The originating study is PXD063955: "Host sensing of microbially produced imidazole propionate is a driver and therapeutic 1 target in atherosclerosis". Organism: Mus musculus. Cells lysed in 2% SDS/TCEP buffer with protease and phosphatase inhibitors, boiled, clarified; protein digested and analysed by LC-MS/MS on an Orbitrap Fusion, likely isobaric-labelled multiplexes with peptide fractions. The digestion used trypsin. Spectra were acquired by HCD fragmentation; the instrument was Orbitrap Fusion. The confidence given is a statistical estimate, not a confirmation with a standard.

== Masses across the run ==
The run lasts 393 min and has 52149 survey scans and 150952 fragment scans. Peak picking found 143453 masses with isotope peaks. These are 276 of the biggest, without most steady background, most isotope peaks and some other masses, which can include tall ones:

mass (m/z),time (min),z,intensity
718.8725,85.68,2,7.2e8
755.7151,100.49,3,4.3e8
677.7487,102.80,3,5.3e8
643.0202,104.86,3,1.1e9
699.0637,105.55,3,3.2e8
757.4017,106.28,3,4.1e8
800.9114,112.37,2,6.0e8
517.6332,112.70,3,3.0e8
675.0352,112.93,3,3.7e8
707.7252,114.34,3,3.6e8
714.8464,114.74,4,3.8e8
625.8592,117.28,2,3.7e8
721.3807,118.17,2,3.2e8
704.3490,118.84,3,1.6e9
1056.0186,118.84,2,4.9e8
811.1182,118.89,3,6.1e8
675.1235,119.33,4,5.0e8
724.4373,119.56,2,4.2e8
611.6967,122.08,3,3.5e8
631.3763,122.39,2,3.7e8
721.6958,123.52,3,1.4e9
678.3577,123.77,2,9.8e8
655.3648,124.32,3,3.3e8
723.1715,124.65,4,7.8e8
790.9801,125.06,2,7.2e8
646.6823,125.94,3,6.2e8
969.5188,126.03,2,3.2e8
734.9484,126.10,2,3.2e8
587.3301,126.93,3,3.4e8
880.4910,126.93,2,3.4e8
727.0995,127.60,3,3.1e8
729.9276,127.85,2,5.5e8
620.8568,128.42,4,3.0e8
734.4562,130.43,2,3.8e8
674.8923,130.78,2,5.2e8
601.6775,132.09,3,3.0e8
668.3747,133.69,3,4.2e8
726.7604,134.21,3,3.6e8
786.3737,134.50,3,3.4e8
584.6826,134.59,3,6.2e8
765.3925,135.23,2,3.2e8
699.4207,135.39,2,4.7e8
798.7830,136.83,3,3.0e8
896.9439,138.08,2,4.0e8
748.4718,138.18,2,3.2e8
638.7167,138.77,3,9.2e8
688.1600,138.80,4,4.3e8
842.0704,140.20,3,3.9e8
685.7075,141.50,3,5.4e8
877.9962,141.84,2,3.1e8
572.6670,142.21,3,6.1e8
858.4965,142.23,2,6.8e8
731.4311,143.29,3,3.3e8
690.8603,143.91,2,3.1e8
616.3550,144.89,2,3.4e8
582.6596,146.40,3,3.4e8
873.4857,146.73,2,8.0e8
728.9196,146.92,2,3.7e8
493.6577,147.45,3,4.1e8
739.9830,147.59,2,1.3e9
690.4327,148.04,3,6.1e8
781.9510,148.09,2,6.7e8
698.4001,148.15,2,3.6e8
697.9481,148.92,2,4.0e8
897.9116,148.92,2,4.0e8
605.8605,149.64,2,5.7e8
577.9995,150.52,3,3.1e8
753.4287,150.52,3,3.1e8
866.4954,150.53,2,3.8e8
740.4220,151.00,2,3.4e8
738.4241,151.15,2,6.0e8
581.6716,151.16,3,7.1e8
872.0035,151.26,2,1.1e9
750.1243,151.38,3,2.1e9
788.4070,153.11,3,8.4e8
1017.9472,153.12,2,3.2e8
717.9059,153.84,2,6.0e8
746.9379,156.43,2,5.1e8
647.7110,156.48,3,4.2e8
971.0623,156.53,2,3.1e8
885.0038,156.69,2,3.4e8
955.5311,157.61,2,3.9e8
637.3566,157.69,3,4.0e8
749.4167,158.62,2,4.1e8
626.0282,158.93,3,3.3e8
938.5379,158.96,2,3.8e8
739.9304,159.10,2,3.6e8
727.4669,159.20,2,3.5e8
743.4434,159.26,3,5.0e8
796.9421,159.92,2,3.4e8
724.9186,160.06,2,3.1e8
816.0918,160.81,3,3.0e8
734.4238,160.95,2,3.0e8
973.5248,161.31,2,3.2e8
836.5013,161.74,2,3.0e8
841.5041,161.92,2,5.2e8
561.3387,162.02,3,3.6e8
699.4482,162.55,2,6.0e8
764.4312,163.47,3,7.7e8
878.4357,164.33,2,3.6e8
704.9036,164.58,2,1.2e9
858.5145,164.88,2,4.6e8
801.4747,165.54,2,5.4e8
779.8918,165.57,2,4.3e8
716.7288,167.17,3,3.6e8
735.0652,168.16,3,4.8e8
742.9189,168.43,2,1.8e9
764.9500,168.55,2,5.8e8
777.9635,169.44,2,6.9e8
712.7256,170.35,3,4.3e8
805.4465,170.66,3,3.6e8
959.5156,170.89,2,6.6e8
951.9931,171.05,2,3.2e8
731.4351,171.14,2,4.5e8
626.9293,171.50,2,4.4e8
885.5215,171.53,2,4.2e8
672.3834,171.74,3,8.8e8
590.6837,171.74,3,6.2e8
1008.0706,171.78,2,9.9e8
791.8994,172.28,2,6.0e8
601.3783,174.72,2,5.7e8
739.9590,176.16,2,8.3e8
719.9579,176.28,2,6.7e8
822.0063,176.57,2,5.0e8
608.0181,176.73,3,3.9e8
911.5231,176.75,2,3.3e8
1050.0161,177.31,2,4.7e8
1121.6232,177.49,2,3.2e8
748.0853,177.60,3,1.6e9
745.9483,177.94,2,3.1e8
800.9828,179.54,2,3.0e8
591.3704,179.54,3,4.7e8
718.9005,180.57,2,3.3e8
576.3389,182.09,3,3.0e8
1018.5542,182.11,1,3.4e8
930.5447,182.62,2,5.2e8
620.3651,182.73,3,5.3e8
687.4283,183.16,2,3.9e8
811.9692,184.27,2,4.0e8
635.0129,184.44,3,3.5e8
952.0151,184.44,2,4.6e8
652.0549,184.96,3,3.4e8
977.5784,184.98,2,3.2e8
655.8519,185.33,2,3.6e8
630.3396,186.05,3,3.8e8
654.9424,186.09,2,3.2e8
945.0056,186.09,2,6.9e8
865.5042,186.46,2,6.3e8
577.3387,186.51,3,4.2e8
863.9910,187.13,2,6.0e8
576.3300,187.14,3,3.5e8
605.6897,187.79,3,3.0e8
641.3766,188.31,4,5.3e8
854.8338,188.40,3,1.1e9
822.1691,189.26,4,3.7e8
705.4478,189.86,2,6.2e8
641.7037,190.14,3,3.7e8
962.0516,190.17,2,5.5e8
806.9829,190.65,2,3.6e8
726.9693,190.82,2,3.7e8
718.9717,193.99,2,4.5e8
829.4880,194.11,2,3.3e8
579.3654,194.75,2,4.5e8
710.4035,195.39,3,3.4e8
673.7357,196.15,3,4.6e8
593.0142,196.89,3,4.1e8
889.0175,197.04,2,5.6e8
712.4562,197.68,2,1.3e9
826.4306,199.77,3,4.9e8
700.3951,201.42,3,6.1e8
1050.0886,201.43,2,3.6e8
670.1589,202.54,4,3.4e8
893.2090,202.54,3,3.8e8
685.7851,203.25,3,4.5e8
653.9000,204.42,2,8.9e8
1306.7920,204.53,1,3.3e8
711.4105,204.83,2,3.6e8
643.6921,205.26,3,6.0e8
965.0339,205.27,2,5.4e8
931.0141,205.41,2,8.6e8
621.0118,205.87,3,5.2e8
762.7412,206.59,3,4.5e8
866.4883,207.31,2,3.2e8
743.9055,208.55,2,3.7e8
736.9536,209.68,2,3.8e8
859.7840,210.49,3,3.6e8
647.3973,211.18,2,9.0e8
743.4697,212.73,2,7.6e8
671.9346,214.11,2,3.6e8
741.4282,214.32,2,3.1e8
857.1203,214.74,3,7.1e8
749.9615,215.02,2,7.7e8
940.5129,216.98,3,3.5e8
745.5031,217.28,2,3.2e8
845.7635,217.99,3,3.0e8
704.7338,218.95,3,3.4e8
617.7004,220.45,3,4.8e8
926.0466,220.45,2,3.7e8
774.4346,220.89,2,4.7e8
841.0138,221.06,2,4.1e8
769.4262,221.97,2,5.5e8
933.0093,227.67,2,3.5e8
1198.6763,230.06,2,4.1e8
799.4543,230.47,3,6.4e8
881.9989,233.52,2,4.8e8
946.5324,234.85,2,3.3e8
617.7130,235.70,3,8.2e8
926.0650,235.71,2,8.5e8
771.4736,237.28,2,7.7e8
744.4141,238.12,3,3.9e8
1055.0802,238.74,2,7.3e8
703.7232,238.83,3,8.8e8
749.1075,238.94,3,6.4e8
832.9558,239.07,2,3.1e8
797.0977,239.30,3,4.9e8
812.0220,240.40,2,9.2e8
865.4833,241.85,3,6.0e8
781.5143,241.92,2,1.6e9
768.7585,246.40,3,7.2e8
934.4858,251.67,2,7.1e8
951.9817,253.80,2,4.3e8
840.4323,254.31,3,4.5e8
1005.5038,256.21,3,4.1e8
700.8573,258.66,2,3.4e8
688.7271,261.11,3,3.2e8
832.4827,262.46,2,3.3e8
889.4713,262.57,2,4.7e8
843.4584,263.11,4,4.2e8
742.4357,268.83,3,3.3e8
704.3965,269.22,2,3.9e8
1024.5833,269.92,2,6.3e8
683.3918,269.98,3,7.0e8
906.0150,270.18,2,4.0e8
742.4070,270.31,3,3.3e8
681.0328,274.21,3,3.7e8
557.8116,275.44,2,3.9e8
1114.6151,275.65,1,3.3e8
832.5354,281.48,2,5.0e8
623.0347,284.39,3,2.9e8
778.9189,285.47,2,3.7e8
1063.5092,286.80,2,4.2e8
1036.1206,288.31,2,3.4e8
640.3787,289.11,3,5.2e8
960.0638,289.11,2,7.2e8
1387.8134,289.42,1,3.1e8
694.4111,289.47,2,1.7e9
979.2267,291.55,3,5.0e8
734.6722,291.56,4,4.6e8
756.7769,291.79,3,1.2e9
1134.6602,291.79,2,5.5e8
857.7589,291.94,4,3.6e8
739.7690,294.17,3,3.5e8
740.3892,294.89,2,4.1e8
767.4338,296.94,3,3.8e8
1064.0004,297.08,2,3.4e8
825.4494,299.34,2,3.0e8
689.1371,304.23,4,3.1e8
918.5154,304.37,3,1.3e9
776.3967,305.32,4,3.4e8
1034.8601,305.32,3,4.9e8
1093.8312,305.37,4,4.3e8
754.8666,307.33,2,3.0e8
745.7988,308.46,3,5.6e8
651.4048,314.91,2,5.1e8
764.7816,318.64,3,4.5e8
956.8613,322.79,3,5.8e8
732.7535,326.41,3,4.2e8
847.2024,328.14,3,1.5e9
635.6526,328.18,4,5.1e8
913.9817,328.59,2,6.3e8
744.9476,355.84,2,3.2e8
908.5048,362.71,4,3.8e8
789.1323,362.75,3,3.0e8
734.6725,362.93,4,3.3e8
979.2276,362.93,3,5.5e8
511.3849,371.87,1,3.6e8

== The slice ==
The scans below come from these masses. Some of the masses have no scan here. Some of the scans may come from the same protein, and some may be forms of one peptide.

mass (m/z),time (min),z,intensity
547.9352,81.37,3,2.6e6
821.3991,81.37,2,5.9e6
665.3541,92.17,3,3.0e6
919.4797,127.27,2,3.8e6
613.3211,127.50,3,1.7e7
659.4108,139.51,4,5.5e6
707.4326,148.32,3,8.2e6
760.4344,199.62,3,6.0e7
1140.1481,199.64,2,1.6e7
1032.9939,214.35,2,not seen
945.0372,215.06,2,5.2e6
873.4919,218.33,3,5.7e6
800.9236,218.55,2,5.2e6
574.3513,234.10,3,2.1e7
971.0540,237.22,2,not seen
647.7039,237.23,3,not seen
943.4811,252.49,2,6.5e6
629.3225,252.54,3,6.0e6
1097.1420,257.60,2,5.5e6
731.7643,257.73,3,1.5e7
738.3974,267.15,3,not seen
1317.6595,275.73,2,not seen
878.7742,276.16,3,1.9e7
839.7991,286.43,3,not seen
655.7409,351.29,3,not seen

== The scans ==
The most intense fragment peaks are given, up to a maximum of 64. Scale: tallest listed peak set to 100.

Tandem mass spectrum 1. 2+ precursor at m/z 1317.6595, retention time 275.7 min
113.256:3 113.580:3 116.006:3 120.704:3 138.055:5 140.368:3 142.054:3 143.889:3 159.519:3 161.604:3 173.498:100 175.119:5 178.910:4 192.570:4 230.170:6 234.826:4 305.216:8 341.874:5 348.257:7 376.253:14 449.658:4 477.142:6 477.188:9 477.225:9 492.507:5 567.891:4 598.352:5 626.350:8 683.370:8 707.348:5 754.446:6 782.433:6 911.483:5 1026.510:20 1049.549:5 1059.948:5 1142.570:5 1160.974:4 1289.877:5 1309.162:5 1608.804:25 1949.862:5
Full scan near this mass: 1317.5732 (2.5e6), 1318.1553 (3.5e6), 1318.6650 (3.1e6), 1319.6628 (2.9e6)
ID: (tmtpro)-ASYGVEDPEYAVTQLAQTTMR 90%
Marked peaks:
- y1+, 175.12
- y6+, 707.35
- y9+, 1049.55
- y14+, 1608.80
- b1+, 376.25
- b3+, 626.35
- b4+, 683.37
- b5+, 782.43
- b6+, 911.48
- b7+, 1026.51
- a1+, 348.26
- a3+, 598.35
- a5+, 754.45
- prec-NH3++, 1309.16
- intact tag, 305.22

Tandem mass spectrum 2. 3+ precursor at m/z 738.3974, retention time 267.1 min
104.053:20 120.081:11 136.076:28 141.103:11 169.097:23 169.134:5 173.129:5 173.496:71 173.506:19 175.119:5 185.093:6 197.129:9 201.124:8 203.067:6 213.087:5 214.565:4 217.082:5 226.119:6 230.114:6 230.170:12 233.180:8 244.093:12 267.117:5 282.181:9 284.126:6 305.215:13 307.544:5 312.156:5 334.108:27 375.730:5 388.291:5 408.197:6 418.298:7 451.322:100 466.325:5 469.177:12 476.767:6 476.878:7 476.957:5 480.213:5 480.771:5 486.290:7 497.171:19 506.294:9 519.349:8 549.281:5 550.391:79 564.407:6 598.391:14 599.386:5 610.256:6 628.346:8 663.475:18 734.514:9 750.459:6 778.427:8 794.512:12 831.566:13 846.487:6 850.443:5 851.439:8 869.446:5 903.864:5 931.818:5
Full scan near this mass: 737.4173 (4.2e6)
ID: SDMYILNESLTDPAIVK(tmtpro) 99%
Marked peaks:
- y1+, 451.32
- y2+, 550.39
- y3+, 663.48
- y4+, 734.51
- y5+, 831.57
- b2+, 203.07
- b3+, 334.11
- b4+, 497.17
- b5+, 610.26
- a4+, 469.18
- internal-PA-CO, 141.10
- internal-PA, 169.10
- internal-SL-CO, 173.13
- internal-DP-CO, 185.09
- internal-SL, 201.12
- internal-DP, 213.09
- internal-ES, 217.08
- internal-NE, 244.09
- internal-PAI, 282.18
- internal-DPA, 284.13
- internal-MYI, 408.20
- imm M, 104.05
- imm Y, 136.08
- intact tag, 305.22

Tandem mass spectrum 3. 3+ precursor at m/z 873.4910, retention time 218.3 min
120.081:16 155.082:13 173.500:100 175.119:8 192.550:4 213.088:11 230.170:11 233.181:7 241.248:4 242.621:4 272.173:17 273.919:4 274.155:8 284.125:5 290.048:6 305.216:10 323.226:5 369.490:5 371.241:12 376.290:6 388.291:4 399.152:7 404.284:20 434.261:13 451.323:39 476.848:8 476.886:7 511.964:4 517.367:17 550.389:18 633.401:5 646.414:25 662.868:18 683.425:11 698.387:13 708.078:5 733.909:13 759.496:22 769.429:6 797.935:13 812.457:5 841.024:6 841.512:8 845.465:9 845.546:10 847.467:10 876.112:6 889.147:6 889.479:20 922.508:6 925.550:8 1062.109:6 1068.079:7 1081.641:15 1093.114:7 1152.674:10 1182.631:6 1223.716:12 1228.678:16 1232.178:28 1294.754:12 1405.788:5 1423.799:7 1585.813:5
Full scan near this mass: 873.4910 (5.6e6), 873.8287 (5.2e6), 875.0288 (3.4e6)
ID: (tmtpro)-EEAK(tmtpro)EEAAAGVLEQAIPVR 99%
Marked peaks:
- y1+, 175.12
- y3+, 371.24
- y6+, 683.43
- y7+, 812.46
- y8+, 925.55
- y10+, 1081.64
- y11+, 1152.67
- y12+, 1223.72
- y13+, 1294.75
- y14+, 1423.80
- y18++, 1093.11
- b1+, 434.26
- b6++, 662.87
- b7++, 698.39
- b8++, 733.91
- b9++, 769.43
- b10++, 797.94
- b11++, 847.47
- b15++, 1068.08
- y14-H2O+, 1405.79
- intact tag, 305.22

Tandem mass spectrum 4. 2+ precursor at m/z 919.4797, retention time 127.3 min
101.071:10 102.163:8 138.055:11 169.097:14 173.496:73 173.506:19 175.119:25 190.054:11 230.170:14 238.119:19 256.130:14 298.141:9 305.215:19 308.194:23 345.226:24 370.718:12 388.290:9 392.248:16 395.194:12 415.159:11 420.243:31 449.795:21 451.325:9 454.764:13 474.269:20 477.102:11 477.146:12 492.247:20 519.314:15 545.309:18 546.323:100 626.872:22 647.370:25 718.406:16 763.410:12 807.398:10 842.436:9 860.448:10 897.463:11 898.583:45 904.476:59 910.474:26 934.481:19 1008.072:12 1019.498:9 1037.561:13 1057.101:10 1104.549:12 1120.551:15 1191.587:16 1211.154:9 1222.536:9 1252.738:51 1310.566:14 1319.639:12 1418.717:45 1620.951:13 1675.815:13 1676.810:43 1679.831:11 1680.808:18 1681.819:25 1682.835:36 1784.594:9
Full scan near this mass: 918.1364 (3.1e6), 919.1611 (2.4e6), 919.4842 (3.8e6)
ID: (tmtpro)-DVQATDTSIEELGR 99%
Marked peaks:
- y1+, 175.12
- y3+, 345.23
- y4+, 474.27
- y8+, 904.48
- y9+, 1019.50
- y10+, 1120.55
- y11+, 1191.59
- y12+, 1319.64
- y13+, 1418.72
- b1+, 420.24
- b2+, 519.31
- b3+, 647.37
- b4+, 718.41
- b6+, 934.48
- b8-H2O+, 1104.55
- a1+, 392.25
- prec-H2O++, 910.47
- imm Q, 101.07
- intact tag, 305.22

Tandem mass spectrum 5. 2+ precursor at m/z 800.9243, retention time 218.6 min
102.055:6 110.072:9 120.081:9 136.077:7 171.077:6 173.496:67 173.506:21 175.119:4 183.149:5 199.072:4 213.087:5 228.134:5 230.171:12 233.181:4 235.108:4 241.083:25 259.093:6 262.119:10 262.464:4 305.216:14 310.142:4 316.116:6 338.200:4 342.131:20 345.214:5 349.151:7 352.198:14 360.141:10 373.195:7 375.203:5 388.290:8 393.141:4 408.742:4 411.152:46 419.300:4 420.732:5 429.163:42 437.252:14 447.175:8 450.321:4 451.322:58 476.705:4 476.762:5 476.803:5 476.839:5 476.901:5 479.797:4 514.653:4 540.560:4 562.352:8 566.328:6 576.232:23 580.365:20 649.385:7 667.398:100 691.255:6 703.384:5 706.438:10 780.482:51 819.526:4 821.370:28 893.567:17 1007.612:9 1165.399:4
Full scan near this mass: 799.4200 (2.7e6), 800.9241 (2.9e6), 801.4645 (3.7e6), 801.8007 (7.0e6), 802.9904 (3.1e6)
ID: (ac)-SETSFNLISEK(tmtpro) 99%
Marked peaks:
- y1+, 451.32
- y2+, 580.37
- y3+, 667.40
- y4+, 780.48
- y5+, 893.57
- y6+, 1007.61
- b2+, 259.09
- b3+, 360.14
- b4+, 447.18
- b7+, 821.37
- y2-H2O+, 562.35
- y3-H2O+, 649.39
- b2-H2O+, 241.08
- b3-H2O+, 342.13
- b4-H2O+, 429.16
- b5-H2O+, 576.23
- b6-NH3+, 691.26
- a1+, 102.06
- internal-NL, 228.13
- internal-SF, 235.11
- internal-FN, 262.12
- internal-SFN, 349.15
- internal-FNL, 375.20
- imm F, 120.08
- intact tag, 305.22

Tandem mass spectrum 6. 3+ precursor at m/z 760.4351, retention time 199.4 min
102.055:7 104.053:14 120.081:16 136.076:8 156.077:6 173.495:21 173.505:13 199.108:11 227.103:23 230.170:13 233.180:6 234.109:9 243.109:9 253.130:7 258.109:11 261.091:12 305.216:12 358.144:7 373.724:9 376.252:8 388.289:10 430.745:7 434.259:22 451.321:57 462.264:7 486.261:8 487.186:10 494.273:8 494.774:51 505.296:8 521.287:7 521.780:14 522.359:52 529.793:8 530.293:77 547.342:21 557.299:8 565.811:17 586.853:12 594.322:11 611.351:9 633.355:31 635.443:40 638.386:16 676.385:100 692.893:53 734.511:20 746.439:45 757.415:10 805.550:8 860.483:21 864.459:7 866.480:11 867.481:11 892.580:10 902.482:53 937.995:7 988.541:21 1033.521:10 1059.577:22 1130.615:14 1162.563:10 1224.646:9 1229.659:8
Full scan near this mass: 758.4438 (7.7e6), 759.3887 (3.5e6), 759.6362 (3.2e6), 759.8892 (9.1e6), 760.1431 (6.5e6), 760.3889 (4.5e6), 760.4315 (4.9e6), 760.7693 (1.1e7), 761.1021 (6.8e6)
ID: (tmtpro)-AEQINQAAGEASAVLAK(tmtpro) 99%
Marked peaks:
- y1+, 451.32
- y2+, 522.36
- y3+, 635.44
- y4+, 734.51
- y5+, 805.55
- y6+, 892.58
- b1+, 376.25
- b2+, 505.30
- b3+, 633.36
- b4+, 746.44
- b5+, 860.48
- b6+, 988.54
- b7+, 1059.58
- b8+, 1130.62
- internal-AGE, 258.11
- imm E, 102.06
- intact tag, 305.22

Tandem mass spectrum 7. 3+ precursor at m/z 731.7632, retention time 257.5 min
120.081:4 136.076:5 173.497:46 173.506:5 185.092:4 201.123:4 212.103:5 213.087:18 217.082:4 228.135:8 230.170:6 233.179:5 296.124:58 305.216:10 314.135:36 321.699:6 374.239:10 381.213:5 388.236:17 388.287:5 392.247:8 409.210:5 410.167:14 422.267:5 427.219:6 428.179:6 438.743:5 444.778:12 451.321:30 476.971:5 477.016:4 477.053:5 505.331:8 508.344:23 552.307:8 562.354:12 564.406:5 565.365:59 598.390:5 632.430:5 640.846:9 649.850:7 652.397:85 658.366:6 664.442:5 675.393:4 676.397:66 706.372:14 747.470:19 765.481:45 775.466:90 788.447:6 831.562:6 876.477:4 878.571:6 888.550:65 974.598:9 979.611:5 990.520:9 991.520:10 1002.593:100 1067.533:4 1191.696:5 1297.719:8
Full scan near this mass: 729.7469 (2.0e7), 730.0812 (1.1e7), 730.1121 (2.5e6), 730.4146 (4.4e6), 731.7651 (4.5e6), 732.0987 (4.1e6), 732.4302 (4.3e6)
ID: (tmtpro)-SLGNVINPDTIISGGK(tmtpro) 99%
Marked peaks:
- y1+, 451.32
- y2+, 508.34
- y3+, 565.37
- y4+, 652.40
- y5+, 765.48
- y6+, 878.57
- y7+, 979.61
- y9+, 1191.70
- b1+, 392.25
- b2+, 505.33
- b3+, 562.35
- b4+, 676.40
- b5+, 775.47
- b6+, 888.55
- b7+, 1002.59
- y5-H2O+, 747.47
- y5-H2O++, 374.24
- b10-H2O+, 1297.72
- a7+, 974.60
- internal-PD-CO, 185.09
- internal-IS, 201.12
- internal-NP, 212.10
- internal-PD, 213.09
- internal-DT, 217.08
- internal-IN, 228.14
- internal-PDT-H2O, 296.12
- internal-PDT, 314.14
- internal-PDTI, 427.22
- internal-NPDT, 428.18
- intact tag, 305.22

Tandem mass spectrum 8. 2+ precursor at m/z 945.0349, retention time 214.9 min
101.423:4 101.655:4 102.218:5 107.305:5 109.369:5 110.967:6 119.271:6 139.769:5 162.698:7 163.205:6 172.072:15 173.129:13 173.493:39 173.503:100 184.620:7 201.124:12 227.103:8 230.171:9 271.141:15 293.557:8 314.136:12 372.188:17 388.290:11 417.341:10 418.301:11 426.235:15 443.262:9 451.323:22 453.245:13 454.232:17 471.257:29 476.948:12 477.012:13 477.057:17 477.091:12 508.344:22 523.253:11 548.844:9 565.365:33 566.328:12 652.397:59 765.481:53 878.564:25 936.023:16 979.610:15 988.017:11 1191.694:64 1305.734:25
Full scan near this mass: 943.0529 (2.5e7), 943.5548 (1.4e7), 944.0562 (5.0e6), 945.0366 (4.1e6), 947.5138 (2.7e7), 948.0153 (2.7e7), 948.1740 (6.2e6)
Relative to scan 7, this peptide measures about 304.21 Da lighter. Shared peaks include that scan's y1+, y2+, y3+, y4+, y5+, y6+, y7+ and y9+. Moved by the same mass: that scan's b2+ to 201.12, b4+ to 372.19, b5+ to 471.26.
ID: SLGNVINPDTIISGGK(tmtpro) 99%
Marked peaks:
- y1+, 451.32
- y2+, 508.34
- y3+, 565.37
- y4+, 652.40
- y5+, 765.48
- y6+, 878.56
- y7+, 979.61
- y9+, 1191.69
- y10+, 1305.73
- b2+, 201.12
- b4+, 372.19
- b5+, 471.26
- b5-H2O+, 453.25
- b5-NH3+, 454.23
- b6-H2O+, 566.33
- a2+, 173.13
- a5+, 443.26
- internal-GN, 172.07
- internal-GNV, 271.14
- internal-PDT, 314.14

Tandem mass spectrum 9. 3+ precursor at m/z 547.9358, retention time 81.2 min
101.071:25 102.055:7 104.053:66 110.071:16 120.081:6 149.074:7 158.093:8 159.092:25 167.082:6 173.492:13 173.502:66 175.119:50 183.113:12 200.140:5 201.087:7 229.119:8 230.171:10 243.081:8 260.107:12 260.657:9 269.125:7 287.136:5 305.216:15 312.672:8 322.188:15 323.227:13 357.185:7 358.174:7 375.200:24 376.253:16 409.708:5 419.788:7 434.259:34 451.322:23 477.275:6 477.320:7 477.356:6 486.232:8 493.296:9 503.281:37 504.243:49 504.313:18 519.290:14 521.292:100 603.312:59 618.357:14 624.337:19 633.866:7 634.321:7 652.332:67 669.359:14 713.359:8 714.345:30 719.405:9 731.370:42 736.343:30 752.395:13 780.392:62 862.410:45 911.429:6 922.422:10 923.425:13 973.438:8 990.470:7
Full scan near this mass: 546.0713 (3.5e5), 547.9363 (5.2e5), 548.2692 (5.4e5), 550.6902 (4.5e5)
ID: (tmtpro)-ESMQMQVEAER 99%
Marked peaks:
- y1+, 175.12
- y3+, 375.20
- y4+, 504.24
- y5+, 603.31
- y6+, 731.37
- y7+, 862.41
- y8+, 990.47
- b1+, 434.26
- b2+, 521.29
- b3+, 652.33
- b4+, 780.39
- b5+, 911.43
- y1-NH3+, 158.09
- y2-NH3+, 287.14
- y3-NH3+, 358.17
- y4-H2O+, 486.23
- y6-H2O+, 713.36
- y6-NH3+, 714.35
- y8-NH3+, 973.44
- b2-H2O+, 503.28
- b3-H2O+, 634.32
- a2+, 493.30
- a3+, 624.34
- a4+, 752.40
- internal-EA, 201.09
- internal-VE, 229.12
- internal-MQ, 260.11
- imm Q, 101.07
- imm E, 102.06
- imm M, 104.05
- intact tag, 305.22

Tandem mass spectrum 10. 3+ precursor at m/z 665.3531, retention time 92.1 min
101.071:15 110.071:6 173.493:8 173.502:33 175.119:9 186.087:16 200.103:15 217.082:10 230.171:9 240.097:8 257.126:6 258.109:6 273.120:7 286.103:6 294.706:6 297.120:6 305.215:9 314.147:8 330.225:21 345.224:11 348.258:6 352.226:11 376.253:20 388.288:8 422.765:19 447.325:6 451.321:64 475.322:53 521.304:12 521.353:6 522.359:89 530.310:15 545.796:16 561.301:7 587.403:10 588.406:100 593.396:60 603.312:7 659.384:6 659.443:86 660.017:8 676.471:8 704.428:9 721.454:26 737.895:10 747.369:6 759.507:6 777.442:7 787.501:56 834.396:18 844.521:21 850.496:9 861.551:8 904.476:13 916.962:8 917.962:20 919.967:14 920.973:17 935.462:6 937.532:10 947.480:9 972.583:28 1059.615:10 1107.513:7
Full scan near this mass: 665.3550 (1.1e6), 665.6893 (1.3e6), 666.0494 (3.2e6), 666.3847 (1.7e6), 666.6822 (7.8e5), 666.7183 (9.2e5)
Compared with scan 4, the neutral mass is about 156.09 Da heavier. Recurring here: that scan's y1+, y3+ and y8+.
ID: (tmtpro)-RDVQATDTSIEELGR 90%
Marked peaks:
- y1+, 175.12
- y3+, 345.22
- y5+, 603.31
- y8+, 904.48
- b7++, 545.80
- imm Q, 101.07
- intact tag, 305.22
Probably mixed in: (tmtpro)-AVLAQGQSSEQAAK(tmtpro) (3+, m/z 666.05): y1+ 451.32, b2+ 475.32, y2+ 522.36, b3+ 588.41, y3+ 593.40, b4+ 659.44, y4+ 721.45, b5+ 787.50, b6+ 844.52, y5+ 850.50, y6+ 937.53, b7+ 972.58, b8+ 1059.62

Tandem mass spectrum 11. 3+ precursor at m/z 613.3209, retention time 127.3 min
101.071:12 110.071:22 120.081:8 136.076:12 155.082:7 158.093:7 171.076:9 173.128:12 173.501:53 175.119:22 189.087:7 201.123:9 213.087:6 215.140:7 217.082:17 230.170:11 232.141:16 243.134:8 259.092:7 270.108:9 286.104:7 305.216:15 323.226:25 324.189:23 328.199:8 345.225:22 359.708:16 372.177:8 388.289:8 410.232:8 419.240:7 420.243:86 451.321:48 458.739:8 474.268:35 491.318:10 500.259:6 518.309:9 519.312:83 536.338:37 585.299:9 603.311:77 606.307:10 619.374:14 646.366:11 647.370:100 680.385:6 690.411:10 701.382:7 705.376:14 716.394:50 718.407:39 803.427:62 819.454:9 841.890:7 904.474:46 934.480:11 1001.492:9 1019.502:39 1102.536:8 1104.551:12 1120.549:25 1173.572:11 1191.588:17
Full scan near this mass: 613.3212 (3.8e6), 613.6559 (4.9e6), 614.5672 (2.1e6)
Same neutral mass as scan 4, at another charge and at about the same time. The peaks in common include scan 4's b6+, y1+, y3+, y4+, y8+, y9+, y10+ and y11+.
ID: (tmtpro)-DVQATDTSIEELGR 99%
Marked peaks:
- y1+, 175.12
- y2+, 232.14
- y3+, 345.23
- y4+, 474.27
- y5+, 603.31
- y6+, 716.39
- y7+, 803.43
- y8+, 904.47
- y9+, 1019.50
- y10+, 1120.55
- y11+, 1191.59
- b1+, 420.24
- b2+, 519.31
- b3+, 647.37
- b4+, 718.41
- b5+, 819.45
- b6+, 934.48
- y1-NH3+, 158.09
- y3-NH3+, 328.20
- y5-H2O+, 585.30
- y9-H2O+, 1001.49
- y10-H2O+, 1102.54
- y11-H2O+, 1173.57
- b4-NH3+, 701.38
- b8-H2O+, 1104.55
- a2+, 491.32
- a3+, 619.37
- a4+, 690.41
- internal-TS-H2O, 171.08
- internal-SI-CO, 173.13
- internal-TS, 189.09
- internal-SI, 201.12
- internal-IE-CO, 215.14
- internal-TD, 217.08
- internal-IE, 243.13
- internal-EE, 259.09
- internal-IEE, 372.18
- imm Q, 101.07
- intact tag, 305.22

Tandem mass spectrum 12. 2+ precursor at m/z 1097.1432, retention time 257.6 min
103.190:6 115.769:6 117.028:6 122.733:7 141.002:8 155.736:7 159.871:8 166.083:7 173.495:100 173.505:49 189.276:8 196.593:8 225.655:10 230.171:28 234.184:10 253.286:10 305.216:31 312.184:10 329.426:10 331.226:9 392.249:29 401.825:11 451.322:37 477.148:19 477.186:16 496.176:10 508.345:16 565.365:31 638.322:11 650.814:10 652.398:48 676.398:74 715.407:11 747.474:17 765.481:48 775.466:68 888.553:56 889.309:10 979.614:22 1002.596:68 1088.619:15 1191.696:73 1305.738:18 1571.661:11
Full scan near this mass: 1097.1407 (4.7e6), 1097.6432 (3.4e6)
The same neutral mass as scan 7, in a different charge state and at about the same time. Recurring here: scan 7's b7+, y1+, y2+, y3+, y4+, y5+, y7+ and y9+.
ID: (tmtpro)-SLGNVINPDTIISGGK(tmtpro) 99%
Marked peaks:
- y1+, 451.32
- y2+, 508.35
- y3+, 565.37
- y4+, 652.40
- y5+, 765.48
- y7+, 979.61
- y9+, 1191.70
- y10+, 1305.74
- b1+, 392.25
- b4+, 676.40
- b5+, 775.47
- b6+, 888.55
- b7+, 1002.60
- y5-H2O+, 747.47
- intact tag, 305.22

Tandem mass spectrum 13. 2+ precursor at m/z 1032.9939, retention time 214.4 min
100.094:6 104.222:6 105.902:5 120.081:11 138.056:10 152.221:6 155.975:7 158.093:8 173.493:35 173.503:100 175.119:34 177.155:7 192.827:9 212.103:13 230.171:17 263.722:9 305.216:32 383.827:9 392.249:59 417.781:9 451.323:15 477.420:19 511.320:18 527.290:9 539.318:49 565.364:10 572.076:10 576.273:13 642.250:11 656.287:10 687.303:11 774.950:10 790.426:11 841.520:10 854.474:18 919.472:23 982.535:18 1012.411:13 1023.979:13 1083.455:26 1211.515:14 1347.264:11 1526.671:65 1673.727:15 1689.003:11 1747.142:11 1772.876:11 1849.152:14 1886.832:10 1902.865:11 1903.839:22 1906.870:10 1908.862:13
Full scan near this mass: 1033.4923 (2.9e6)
ID: (tmtpro)-SFPAFQAFC(cam)ETQGDR 99%
Marked peaks:
- y1+, 175.12
- y5+, 576.27
- y8+, 1012.41
- y9+, 1083.46
- y10+, 1211.52
- y13+, 1526.67
- y14+, 1673.73
- b1+, 392.25
- b2+, 539.32
- b5+, 854.47
- b6+, 982.54
- y1-NH3+, 158.09
- y6-H2O+, 687.30
- a2+, 511.32
- imm F, 120.08
- intact tag, 305.22

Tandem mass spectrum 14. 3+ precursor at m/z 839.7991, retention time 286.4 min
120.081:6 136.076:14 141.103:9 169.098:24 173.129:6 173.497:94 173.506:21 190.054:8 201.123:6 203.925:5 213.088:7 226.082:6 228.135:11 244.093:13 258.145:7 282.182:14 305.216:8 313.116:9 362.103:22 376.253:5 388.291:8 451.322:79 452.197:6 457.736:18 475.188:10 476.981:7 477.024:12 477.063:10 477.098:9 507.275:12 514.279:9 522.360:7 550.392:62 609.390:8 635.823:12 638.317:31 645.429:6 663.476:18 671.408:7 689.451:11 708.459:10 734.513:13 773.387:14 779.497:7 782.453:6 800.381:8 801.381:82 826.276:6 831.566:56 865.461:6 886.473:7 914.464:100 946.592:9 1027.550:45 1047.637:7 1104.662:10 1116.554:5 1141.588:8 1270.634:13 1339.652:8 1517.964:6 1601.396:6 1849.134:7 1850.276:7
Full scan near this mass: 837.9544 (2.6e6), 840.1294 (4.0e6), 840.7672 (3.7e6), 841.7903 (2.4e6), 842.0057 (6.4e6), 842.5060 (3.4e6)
Relative to scan 2, this peptide measures about 304.21 Da heavier. The peaks in common include scan 2's y1+, y2+, y3+, y4+ and y5+. Moved by the same mass: scan 2's b2+ to 507.28, b3+ to 638.32, b4+ to 801.38, b5+ to 914.46.
ID: (tmtpro)-SDMYILNESLTDPAIVK(tmtpro) 99%
Marked peaks:
- y1+, 451.32
- y2+, 550.39
- y3+, 663.48
- y4+, 734.51
- y5+, 831.57
- y6+, 946.59
- y7+, 1047.64
- b2+, 507.28
- b3+, 638.32
- b4+, 801.38
- b5+, 914.46
- b6+, 1027.55
- b7+, 1141.59
- b8+, 1270.63
- b9-H2O+, 1339.65
- a4+, 773.39
- a5+, 886.47
- internal-PA-CO, 141.10
- internal-PA, 169.10
- internal-SL-CO, 173.13
- internal-SL, 201.12
- internal-DP, 213.09
- internal-NE-H2O, 226.08
- internal-LN, 228.14
- internal-NE, 244.09
- internal-PAI, 282.18
- imm Y, 136.08
- intact tag, 305.22

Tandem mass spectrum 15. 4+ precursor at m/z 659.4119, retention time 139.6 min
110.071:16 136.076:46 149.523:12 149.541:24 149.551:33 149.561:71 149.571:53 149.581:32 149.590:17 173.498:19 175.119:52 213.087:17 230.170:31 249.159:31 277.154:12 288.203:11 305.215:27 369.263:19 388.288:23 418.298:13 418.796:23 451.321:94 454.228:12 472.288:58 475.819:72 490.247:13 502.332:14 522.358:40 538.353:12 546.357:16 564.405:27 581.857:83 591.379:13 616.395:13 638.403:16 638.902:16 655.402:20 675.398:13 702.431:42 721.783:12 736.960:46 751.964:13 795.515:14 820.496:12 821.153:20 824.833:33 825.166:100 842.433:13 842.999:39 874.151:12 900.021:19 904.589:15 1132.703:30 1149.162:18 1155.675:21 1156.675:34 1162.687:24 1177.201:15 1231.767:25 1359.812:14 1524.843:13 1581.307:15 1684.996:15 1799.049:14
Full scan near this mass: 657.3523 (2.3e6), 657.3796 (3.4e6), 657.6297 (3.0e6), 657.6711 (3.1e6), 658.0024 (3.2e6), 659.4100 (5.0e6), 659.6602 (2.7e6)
ID: (tmtpro)-K(tmtpro)VNPDLQVEVK(tmtpro)PSIR 99%
Marked peaks:
- y1+, 175.12
- y2+, 288.20
- y4+, 472.29
- y5+, 904.59
- y6++, 502.33
- y7+, 1132.70
- y8+, 1231.77
- y8++, 616.40
- y10++, 736.96
- y12+, 1685.00
- y12++, 843.00
- y13+, 1799.05
- y13++, 900.02
- b1++, 369.26
- b2++, 418.80
- b3++, 475.82
- b5++, 581.86
- b6++, 638.40
- b7++, 702.43
- b8++, 751.96
- b11+++, 721.78
- internal-PDLQ, 454.23
- intact tag, 305.22
- b6++ isotope, 638.90

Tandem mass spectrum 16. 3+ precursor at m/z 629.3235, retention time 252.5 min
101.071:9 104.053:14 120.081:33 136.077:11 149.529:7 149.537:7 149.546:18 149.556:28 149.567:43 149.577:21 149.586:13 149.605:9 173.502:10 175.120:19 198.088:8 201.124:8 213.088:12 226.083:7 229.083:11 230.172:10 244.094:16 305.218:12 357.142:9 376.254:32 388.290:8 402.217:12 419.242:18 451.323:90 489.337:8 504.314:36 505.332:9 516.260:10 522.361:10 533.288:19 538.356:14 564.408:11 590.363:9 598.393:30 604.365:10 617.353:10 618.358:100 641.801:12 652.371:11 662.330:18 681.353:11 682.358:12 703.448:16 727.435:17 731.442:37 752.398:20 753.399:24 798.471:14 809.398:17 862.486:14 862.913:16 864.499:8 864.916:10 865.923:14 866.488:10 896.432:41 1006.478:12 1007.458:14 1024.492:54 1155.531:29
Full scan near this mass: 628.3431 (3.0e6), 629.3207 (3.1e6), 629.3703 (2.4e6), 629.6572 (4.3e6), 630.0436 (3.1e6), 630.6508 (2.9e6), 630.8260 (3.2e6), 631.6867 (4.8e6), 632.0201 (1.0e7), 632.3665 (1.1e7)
ID: (tmtpro)-AQNIMQSFENPFR 99%
Marked peaks:
- y1+, 175.12
- y3+, 419.24
- y4+, 533.29
- y5+, 662.33
- y6+, 809.40
- y7+, 896.43
- y8+, 1024.49
- y9+, 1155.53
- b1+, 376.25
- b2+, 504.31
- b3+, 618.36
- b4+, 731.44
- b5+, 862.49
- y3-NH3+, 402.22
- y4-NH3+, 516.26
- y8-H2O+, 1006.48
- y8-NH3+, 1007.46
- a3+, 590.36
- a4+, 703.45
- internal-EN-H2O, 226.08
- internal-EN, 244.09
- imm Q, 101.07
- imm M, 104.05
- imm F, 120.08
- intact tag, 305.22

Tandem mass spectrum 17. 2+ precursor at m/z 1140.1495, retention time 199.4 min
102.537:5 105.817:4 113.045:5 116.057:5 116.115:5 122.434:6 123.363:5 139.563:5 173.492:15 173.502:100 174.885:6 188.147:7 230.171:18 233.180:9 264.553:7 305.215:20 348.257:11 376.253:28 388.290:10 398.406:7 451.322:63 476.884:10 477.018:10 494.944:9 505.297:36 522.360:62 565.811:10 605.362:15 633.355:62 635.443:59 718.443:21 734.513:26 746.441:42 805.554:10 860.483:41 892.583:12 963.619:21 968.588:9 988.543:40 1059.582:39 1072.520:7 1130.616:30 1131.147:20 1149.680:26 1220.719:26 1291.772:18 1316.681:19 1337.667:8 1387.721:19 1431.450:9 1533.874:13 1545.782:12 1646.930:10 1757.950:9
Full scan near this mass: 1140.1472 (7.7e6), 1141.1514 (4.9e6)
Same neutral mass as scan 6, at another charge and at about the same time. Recurring here: scan 6's b7+, b8+, y1+, y2+, y3+, y4+, y5+ and y6+.
ID: (tmtpro)-AEQINQAAGEASAVLAK(tmtpro) 99%
Marked peaks:
- y1+, 451.32
- y2+, 522.36
- y3+, 635.44
- y4+, 734.51
- y5+, 805.55
- y6+, 892.58
- y7+, 963.62
- y9+, 1149.68
- y10+, 1220.72
- y11+, 1291.77
- y13+, 1533.87
- b1+, 376.25
- b2+, 505.30
- b3+, 633.36
- b4+, 746.44
- b5+, 860.48
- b6+, 988.54
- b7+, 1059.58
- b8+, 1130.62
- b10+, 1316.68
- b11+, 1387.72
- b13+, 1545.78
- b15+, 1757.95
- a1+, 348.26
- a3+, 605.36
- a4+, 718.44
- prec-H2O++, 1131.15
- intact tag, 305.22

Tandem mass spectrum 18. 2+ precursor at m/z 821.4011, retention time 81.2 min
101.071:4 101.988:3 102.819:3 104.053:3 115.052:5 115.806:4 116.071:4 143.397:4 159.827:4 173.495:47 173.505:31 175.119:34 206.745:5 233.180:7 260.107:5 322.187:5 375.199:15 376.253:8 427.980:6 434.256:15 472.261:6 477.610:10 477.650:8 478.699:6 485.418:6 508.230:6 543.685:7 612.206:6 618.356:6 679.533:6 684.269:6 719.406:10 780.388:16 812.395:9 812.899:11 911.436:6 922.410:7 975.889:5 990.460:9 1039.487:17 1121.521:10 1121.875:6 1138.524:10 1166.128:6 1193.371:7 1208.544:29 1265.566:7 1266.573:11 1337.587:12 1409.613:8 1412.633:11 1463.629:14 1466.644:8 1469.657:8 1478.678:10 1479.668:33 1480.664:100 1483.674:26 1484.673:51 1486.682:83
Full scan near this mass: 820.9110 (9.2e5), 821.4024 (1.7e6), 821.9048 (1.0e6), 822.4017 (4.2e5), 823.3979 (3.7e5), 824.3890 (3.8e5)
Same neutral mass as scan 9, in a different charge state and at about the same time. The peaks in common include scan 9's b1+, b4+, b5+, y1+, y3+ and y8+.
ID: (tmtpro)-ESMQMQVEAER 99%
Marked peaks:
- y1+, 175.12
- y3+, 375.20
- y8+, 990.46
- y10+, 1208.54
- b1+, 434.26
- b4+, 780.39
- b5+, 911.44
- b6+, 1039.49
- prec-H2O++, 812.40
- imm Q, 101.07
- imm M, 104.05
- prec-H2O++ isotope, 812.90

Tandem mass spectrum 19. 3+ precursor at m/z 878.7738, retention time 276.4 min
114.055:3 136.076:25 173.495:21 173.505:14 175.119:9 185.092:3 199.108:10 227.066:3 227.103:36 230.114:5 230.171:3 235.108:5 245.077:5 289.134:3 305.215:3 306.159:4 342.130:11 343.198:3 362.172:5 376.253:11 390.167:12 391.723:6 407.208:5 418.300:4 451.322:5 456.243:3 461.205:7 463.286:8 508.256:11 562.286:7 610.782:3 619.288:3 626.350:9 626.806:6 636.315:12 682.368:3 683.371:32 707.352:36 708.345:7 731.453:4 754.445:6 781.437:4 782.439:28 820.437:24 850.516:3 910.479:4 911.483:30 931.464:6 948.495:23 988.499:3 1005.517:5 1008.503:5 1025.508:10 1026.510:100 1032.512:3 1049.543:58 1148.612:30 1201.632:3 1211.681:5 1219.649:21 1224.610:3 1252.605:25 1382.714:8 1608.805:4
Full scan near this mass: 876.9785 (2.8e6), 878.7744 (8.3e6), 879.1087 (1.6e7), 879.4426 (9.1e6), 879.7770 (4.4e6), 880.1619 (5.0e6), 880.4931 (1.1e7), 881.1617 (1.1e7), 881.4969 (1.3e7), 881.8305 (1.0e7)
The same neutral mass as scan 1, in a different charge state. Recurring here: scan 1's b4+, b5+, b6+, b7+, y1+, y6+, y9+ and y14+.
ID: (tmtpro)-ASYGVEDPEYAVTQLAQTTMR 99%
Marked peaks:
- y1+, 175.12
- y2+, 306.16
- y3+, 407.21
- y4+, 508.26
- y5+, 636.32
- y6+, 707.35
- y7+, 820.44
- y8+, 948.50
- y9+, 1049.54
- y10+, 1148.61
- y11+, 1219.65
- y12+, 1382.71
- y14+, 1608.81
- b1+, 376.25
- b2+, 463.29
- b3+, 626.35
- b4+, 683.37
- b5+, 782.44
- b6+, 911.48
- b7+, 1026.51
- b9+, 1252.61
- y2-NH3+, 289.13
- y5-NH3+, 619.29
- y8-NH3+, 931.46
- y9-NH3+, 1032.51
- y11-H2O+, 1201.63
- b7-H2O+, 1008.50
- a5+, 754.45
- a9+, 1224.61
- internal-PE-CO, 199.11
- internal-ED-H2O, 227.07
- internal-PE, 227.10
- internal-TQ, 230.11
- internal-YA, 235.11
- internal-ED, 245.08
- internal-EDP, 342.13
- internal-TQL, 343.20
- internal-PEY, 390.17
- internal-PEYA, 461.21
- imm Y, 136.08
- intact tag, 305.22

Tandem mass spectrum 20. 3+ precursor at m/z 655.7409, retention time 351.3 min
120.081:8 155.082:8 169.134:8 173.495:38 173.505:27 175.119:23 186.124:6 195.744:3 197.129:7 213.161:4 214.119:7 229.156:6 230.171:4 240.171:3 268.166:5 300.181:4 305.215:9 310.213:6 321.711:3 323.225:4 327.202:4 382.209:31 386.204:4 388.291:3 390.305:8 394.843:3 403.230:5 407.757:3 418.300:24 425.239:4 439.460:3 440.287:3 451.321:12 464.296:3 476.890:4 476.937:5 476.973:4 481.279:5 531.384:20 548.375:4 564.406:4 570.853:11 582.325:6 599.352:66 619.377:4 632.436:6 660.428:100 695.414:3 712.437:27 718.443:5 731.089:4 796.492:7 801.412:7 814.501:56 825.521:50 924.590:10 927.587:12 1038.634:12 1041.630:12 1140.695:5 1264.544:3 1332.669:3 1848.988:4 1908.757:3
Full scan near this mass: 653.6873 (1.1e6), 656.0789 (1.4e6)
ID: (tmtpro)-ILEPGLNVLIPVLDR 99%
Marked peaks:
- y1+, 175.12
- y3+, 403.23
- y5+, 599.35
- y5++, 300.18
- y6+, 712.44
- y7+, 825.52
- y8+, 924.59
- y9+, 1038.63
- b1+, 418.30
- b2+, 531.38
- b3+, 660.43
- b5+, 814.50
- b6+, 927.59
- b7+, 1041.63
- b8+, 1140.70
- y3-NH3+, 386.20
- y5-NH3+, 582.33
- y6-NH3+, 695.41
- b5-H2O+, 796.49
- a1+, 390.31
- a3+, 632.44
- internal-PG, 155.08
- internal-PV-CO, 169.13
- internal-NV-CO, 186.12
- internal-PV, 197.13
- internal-VL, 213.16
- internal-NV, 214.12
- internal-PGL, 268.17
- internal-IPV, 310.21
- internal-LNV, 327.20
- internal-PGLN, 382.21
- internal-PVLD, 425.24
- internal-LNVL, 440.29
- internal-PGLNV, 481.28
- intact tag, 305.22

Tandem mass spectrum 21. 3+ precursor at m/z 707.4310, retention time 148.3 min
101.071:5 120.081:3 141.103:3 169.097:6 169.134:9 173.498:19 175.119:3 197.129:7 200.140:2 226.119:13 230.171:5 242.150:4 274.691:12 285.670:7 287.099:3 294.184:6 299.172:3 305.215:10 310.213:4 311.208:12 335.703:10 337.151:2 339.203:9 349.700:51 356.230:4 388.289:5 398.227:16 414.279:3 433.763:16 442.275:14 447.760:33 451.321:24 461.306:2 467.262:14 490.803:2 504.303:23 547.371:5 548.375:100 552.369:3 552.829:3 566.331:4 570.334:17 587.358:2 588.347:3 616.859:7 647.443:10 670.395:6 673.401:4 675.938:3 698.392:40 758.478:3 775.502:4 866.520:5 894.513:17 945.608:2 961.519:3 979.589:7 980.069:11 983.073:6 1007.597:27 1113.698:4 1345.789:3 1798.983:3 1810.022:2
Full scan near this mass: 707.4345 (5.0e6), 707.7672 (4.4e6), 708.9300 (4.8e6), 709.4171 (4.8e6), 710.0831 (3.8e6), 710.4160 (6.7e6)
ID: (tmtpro)-HQQPVLPAGLQVPK(tmtpro) 99%
Marked peaks:
- y1+, 451.32
- y2+, 548.38
- y2++, 274.69
- y3+, 647.44
- y4+, 775.50
- y6+, 945.61
- y8+, 1113.70
- b1+, 442.28
- b2+, 570.33
- b2++, 285.67
- b3+, 698.39
- b3++, 349.70
- b4++, 398.23
- b5+, 894.51
- b5++, 447.76
- b6+, 1007.60
- b6++, 504.30
- b7++, 552.83
- b8++, 588.35
- b9++, 616.86
- b10+, 1345.79
- b10++, 673.40
- y4-NH3+, 758.48
- a1+, 414.28
- a3+, 670.40
- a5+, 866.52
- internal-PA-CO, 141.10
- internal-PA, 169.10
- internal-PV-CO, 169.13
- internal-PV, 197.13
- internal-QP, 226.12
- internal-LQ, 242.15
- internal-GLQ, 299.17
- internal-PVL, 310.21
- internal-LPAG, 339.20
- internal-PAGLQ, 467.26
- internal-PAGLQV, 566.33
- imm Q, 101.07
- intact tag, 305.22

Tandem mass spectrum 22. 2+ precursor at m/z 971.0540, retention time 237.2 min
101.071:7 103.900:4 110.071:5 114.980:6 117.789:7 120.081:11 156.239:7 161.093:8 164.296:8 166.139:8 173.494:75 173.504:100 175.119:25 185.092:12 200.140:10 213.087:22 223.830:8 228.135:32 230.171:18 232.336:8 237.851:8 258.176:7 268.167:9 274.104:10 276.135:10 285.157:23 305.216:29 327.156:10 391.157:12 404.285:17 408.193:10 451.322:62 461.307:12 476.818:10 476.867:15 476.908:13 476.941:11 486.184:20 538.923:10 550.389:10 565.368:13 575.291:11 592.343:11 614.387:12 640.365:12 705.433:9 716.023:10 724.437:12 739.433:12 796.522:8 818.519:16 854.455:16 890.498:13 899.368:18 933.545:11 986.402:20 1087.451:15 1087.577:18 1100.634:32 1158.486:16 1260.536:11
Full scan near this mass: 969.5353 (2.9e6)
ID: (tmtpro)-VGMLLDEASGVNK(tmtpro) 99%
Marked peaks:
- y1+, 451.32
- y2+, 565.37
- b1+, 404.29
- b2+, 461.31
- b3+, 592.34
- b4+, 705.43
- b5+, 818.52
- b6+, 933.55
- intact tag, 305.22

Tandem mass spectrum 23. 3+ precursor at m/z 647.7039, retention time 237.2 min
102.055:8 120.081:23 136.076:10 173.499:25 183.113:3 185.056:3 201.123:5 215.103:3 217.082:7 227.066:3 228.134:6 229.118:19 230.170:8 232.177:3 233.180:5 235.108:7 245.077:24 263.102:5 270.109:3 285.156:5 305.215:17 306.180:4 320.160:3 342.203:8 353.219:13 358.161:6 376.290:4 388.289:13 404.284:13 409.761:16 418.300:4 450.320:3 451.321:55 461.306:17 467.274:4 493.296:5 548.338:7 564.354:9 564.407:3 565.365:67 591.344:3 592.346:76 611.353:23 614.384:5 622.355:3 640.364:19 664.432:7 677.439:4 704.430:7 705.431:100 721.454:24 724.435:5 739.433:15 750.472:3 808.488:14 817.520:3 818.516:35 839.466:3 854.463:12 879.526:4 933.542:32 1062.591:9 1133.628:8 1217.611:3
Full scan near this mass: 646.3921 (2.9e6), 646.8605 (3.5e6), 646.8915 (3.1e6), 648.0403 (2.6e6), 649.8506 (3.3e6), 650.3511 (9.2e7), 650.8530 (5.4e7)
Same neutral mass as scan 22, at another charge and at about the same time. Shared peaks include that scan's b1+, b2+, b3+, b4+, b5+, b6+, y1+ and y2+.
ID: (tmtpro)-VGMLLDEASGVNK(tmtpro) 99%
Marked peaks:
- y1+, 451.32
- y2+, 565.37
- y3+, 664.43
- y4+, 721.45
- y5+, 808.49
- y6+, 879.53
- b1+, 404.28
- b2+, 461.31
- b3+, 592.35
- b4+, 705.43
- b5+, 818.52
- b6+, 933.54
- b7+, 1062.59
- b8+, 1133.63
- y2-NH3+, 548.34
- y4-NH3+, 704.43
- a1+, 376.29
- a3+, 564.35
- a4+, 677.44
- internal-LD-CO, 201.12
- internal-DE-CO, 217.08
- internal-DE-H2O, 227.07
- internal-LD, 229.12
- internal-DE, 245.08
- internal-LLD, 342.20
- internal-LDE, 358.16
- imm E, 102.06
- intact tag, 305.22

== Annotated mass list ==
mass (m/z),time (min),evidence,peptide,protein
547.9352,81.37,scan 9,(tmtpro)-ESMQMQVEAER,Stoml2
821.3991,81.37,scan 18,(tmtpro)-ESMQMQVEAER,Stoml2
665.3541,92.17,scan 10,(tmtpro)-RDVQATDTSIEELGR,Stoml2
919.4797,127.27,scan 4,(tmtpro)-DVQATDTSIEELGR,Stoml2
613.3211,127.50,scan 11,(tmtpro)-DVQATDTSIEELGR,Stoml2
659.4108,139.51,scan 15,(tmtpro)-K(tmtpro)VNPDLQVEVK(tmtpro)PSIR,Zfr
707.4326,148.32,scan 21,(tmtpro)-HQQPVLPAGLQVPK(tmtpro),Exosc10
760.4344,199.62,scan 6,(tmtpro)-AEQINQAAGEASAVLAK(tmtpro),Stoml2
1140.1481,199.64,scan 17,(tmtpro)-AEQINQAAGEASAVLAK(tmtpro),Stoml2
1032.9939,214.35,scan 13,(tmtpro)-SFPAFQAFC(cam)ETQGDR,Exosc10
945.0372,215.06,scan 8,SLGNVINPDTIISGGK(tmtpro),Iars2
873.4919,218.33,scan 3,(tmtpro)-EEAK(tmtpro)EEAAAGVLEQAIPVR,Exosc10
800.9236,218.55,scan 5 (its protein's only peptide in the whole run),(ac)-SETSFNLISEK(tmtpro),Otub2 (rests on one peptide)
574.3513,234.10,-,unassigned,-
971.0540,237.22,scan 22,(tmtpro)-VGMLLDEASGVNK(tmtpro),Exosc10
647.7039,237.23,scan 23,(tmtpro)-VGMLLDEASGVNK(tmtpro),Exosc10
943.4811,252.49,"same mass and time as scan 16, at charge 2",(tmtpro)-AQNIMQSFENPFR,Exosc10
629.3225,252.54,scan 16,(tmtpro)-AQNIMQSFENPFR,Exosc10
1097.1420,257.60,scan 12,(tmtpro)-SLGNVINPDTIISGGK(tmtpro),Iars2
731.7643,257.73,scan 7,(tmtpro)-SLGNVINPDTIISGGK(tmtpro),Iars2
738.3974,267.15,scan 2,SDMYILNESLTDPAIVK(tmtpro),Exosc10
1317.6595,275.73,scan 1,(tmtpro)-ASYGVEDPEYAVTQLAQTTMR,Stoml2
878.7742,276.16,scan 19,(tmtpro)-ASYGVEDPEYAVTQLAQTTMR,Stoml2
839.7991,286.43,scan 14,(tmtpro)-SDMYILNESLTDPAIVK(tmtpro),Exosc10
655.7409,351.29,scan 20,(tmtpro)-ILEPGLNVLIPVLDR,Stoml2

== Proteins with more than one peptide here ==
- Scans 1, 4, 6, 9, 10, 11, 17, 18, 19 and 20: 6 peptides of Stomatin-like protein 2, mitochondrial (Stoml2, Q99JB2). These scans cover residues 58-72, 115-135, 188-198, 234-250 and 335-349 of its 353 residues.
- Scans 2, 3, 13, 14, 16, 21, 22 and 23: 6 peptides of Exosome complex component 10 (Exosc10, P56960). These scans cover residues 65-79, 124-150, 347-363, 681-693 and 752-770 of its 887 residues.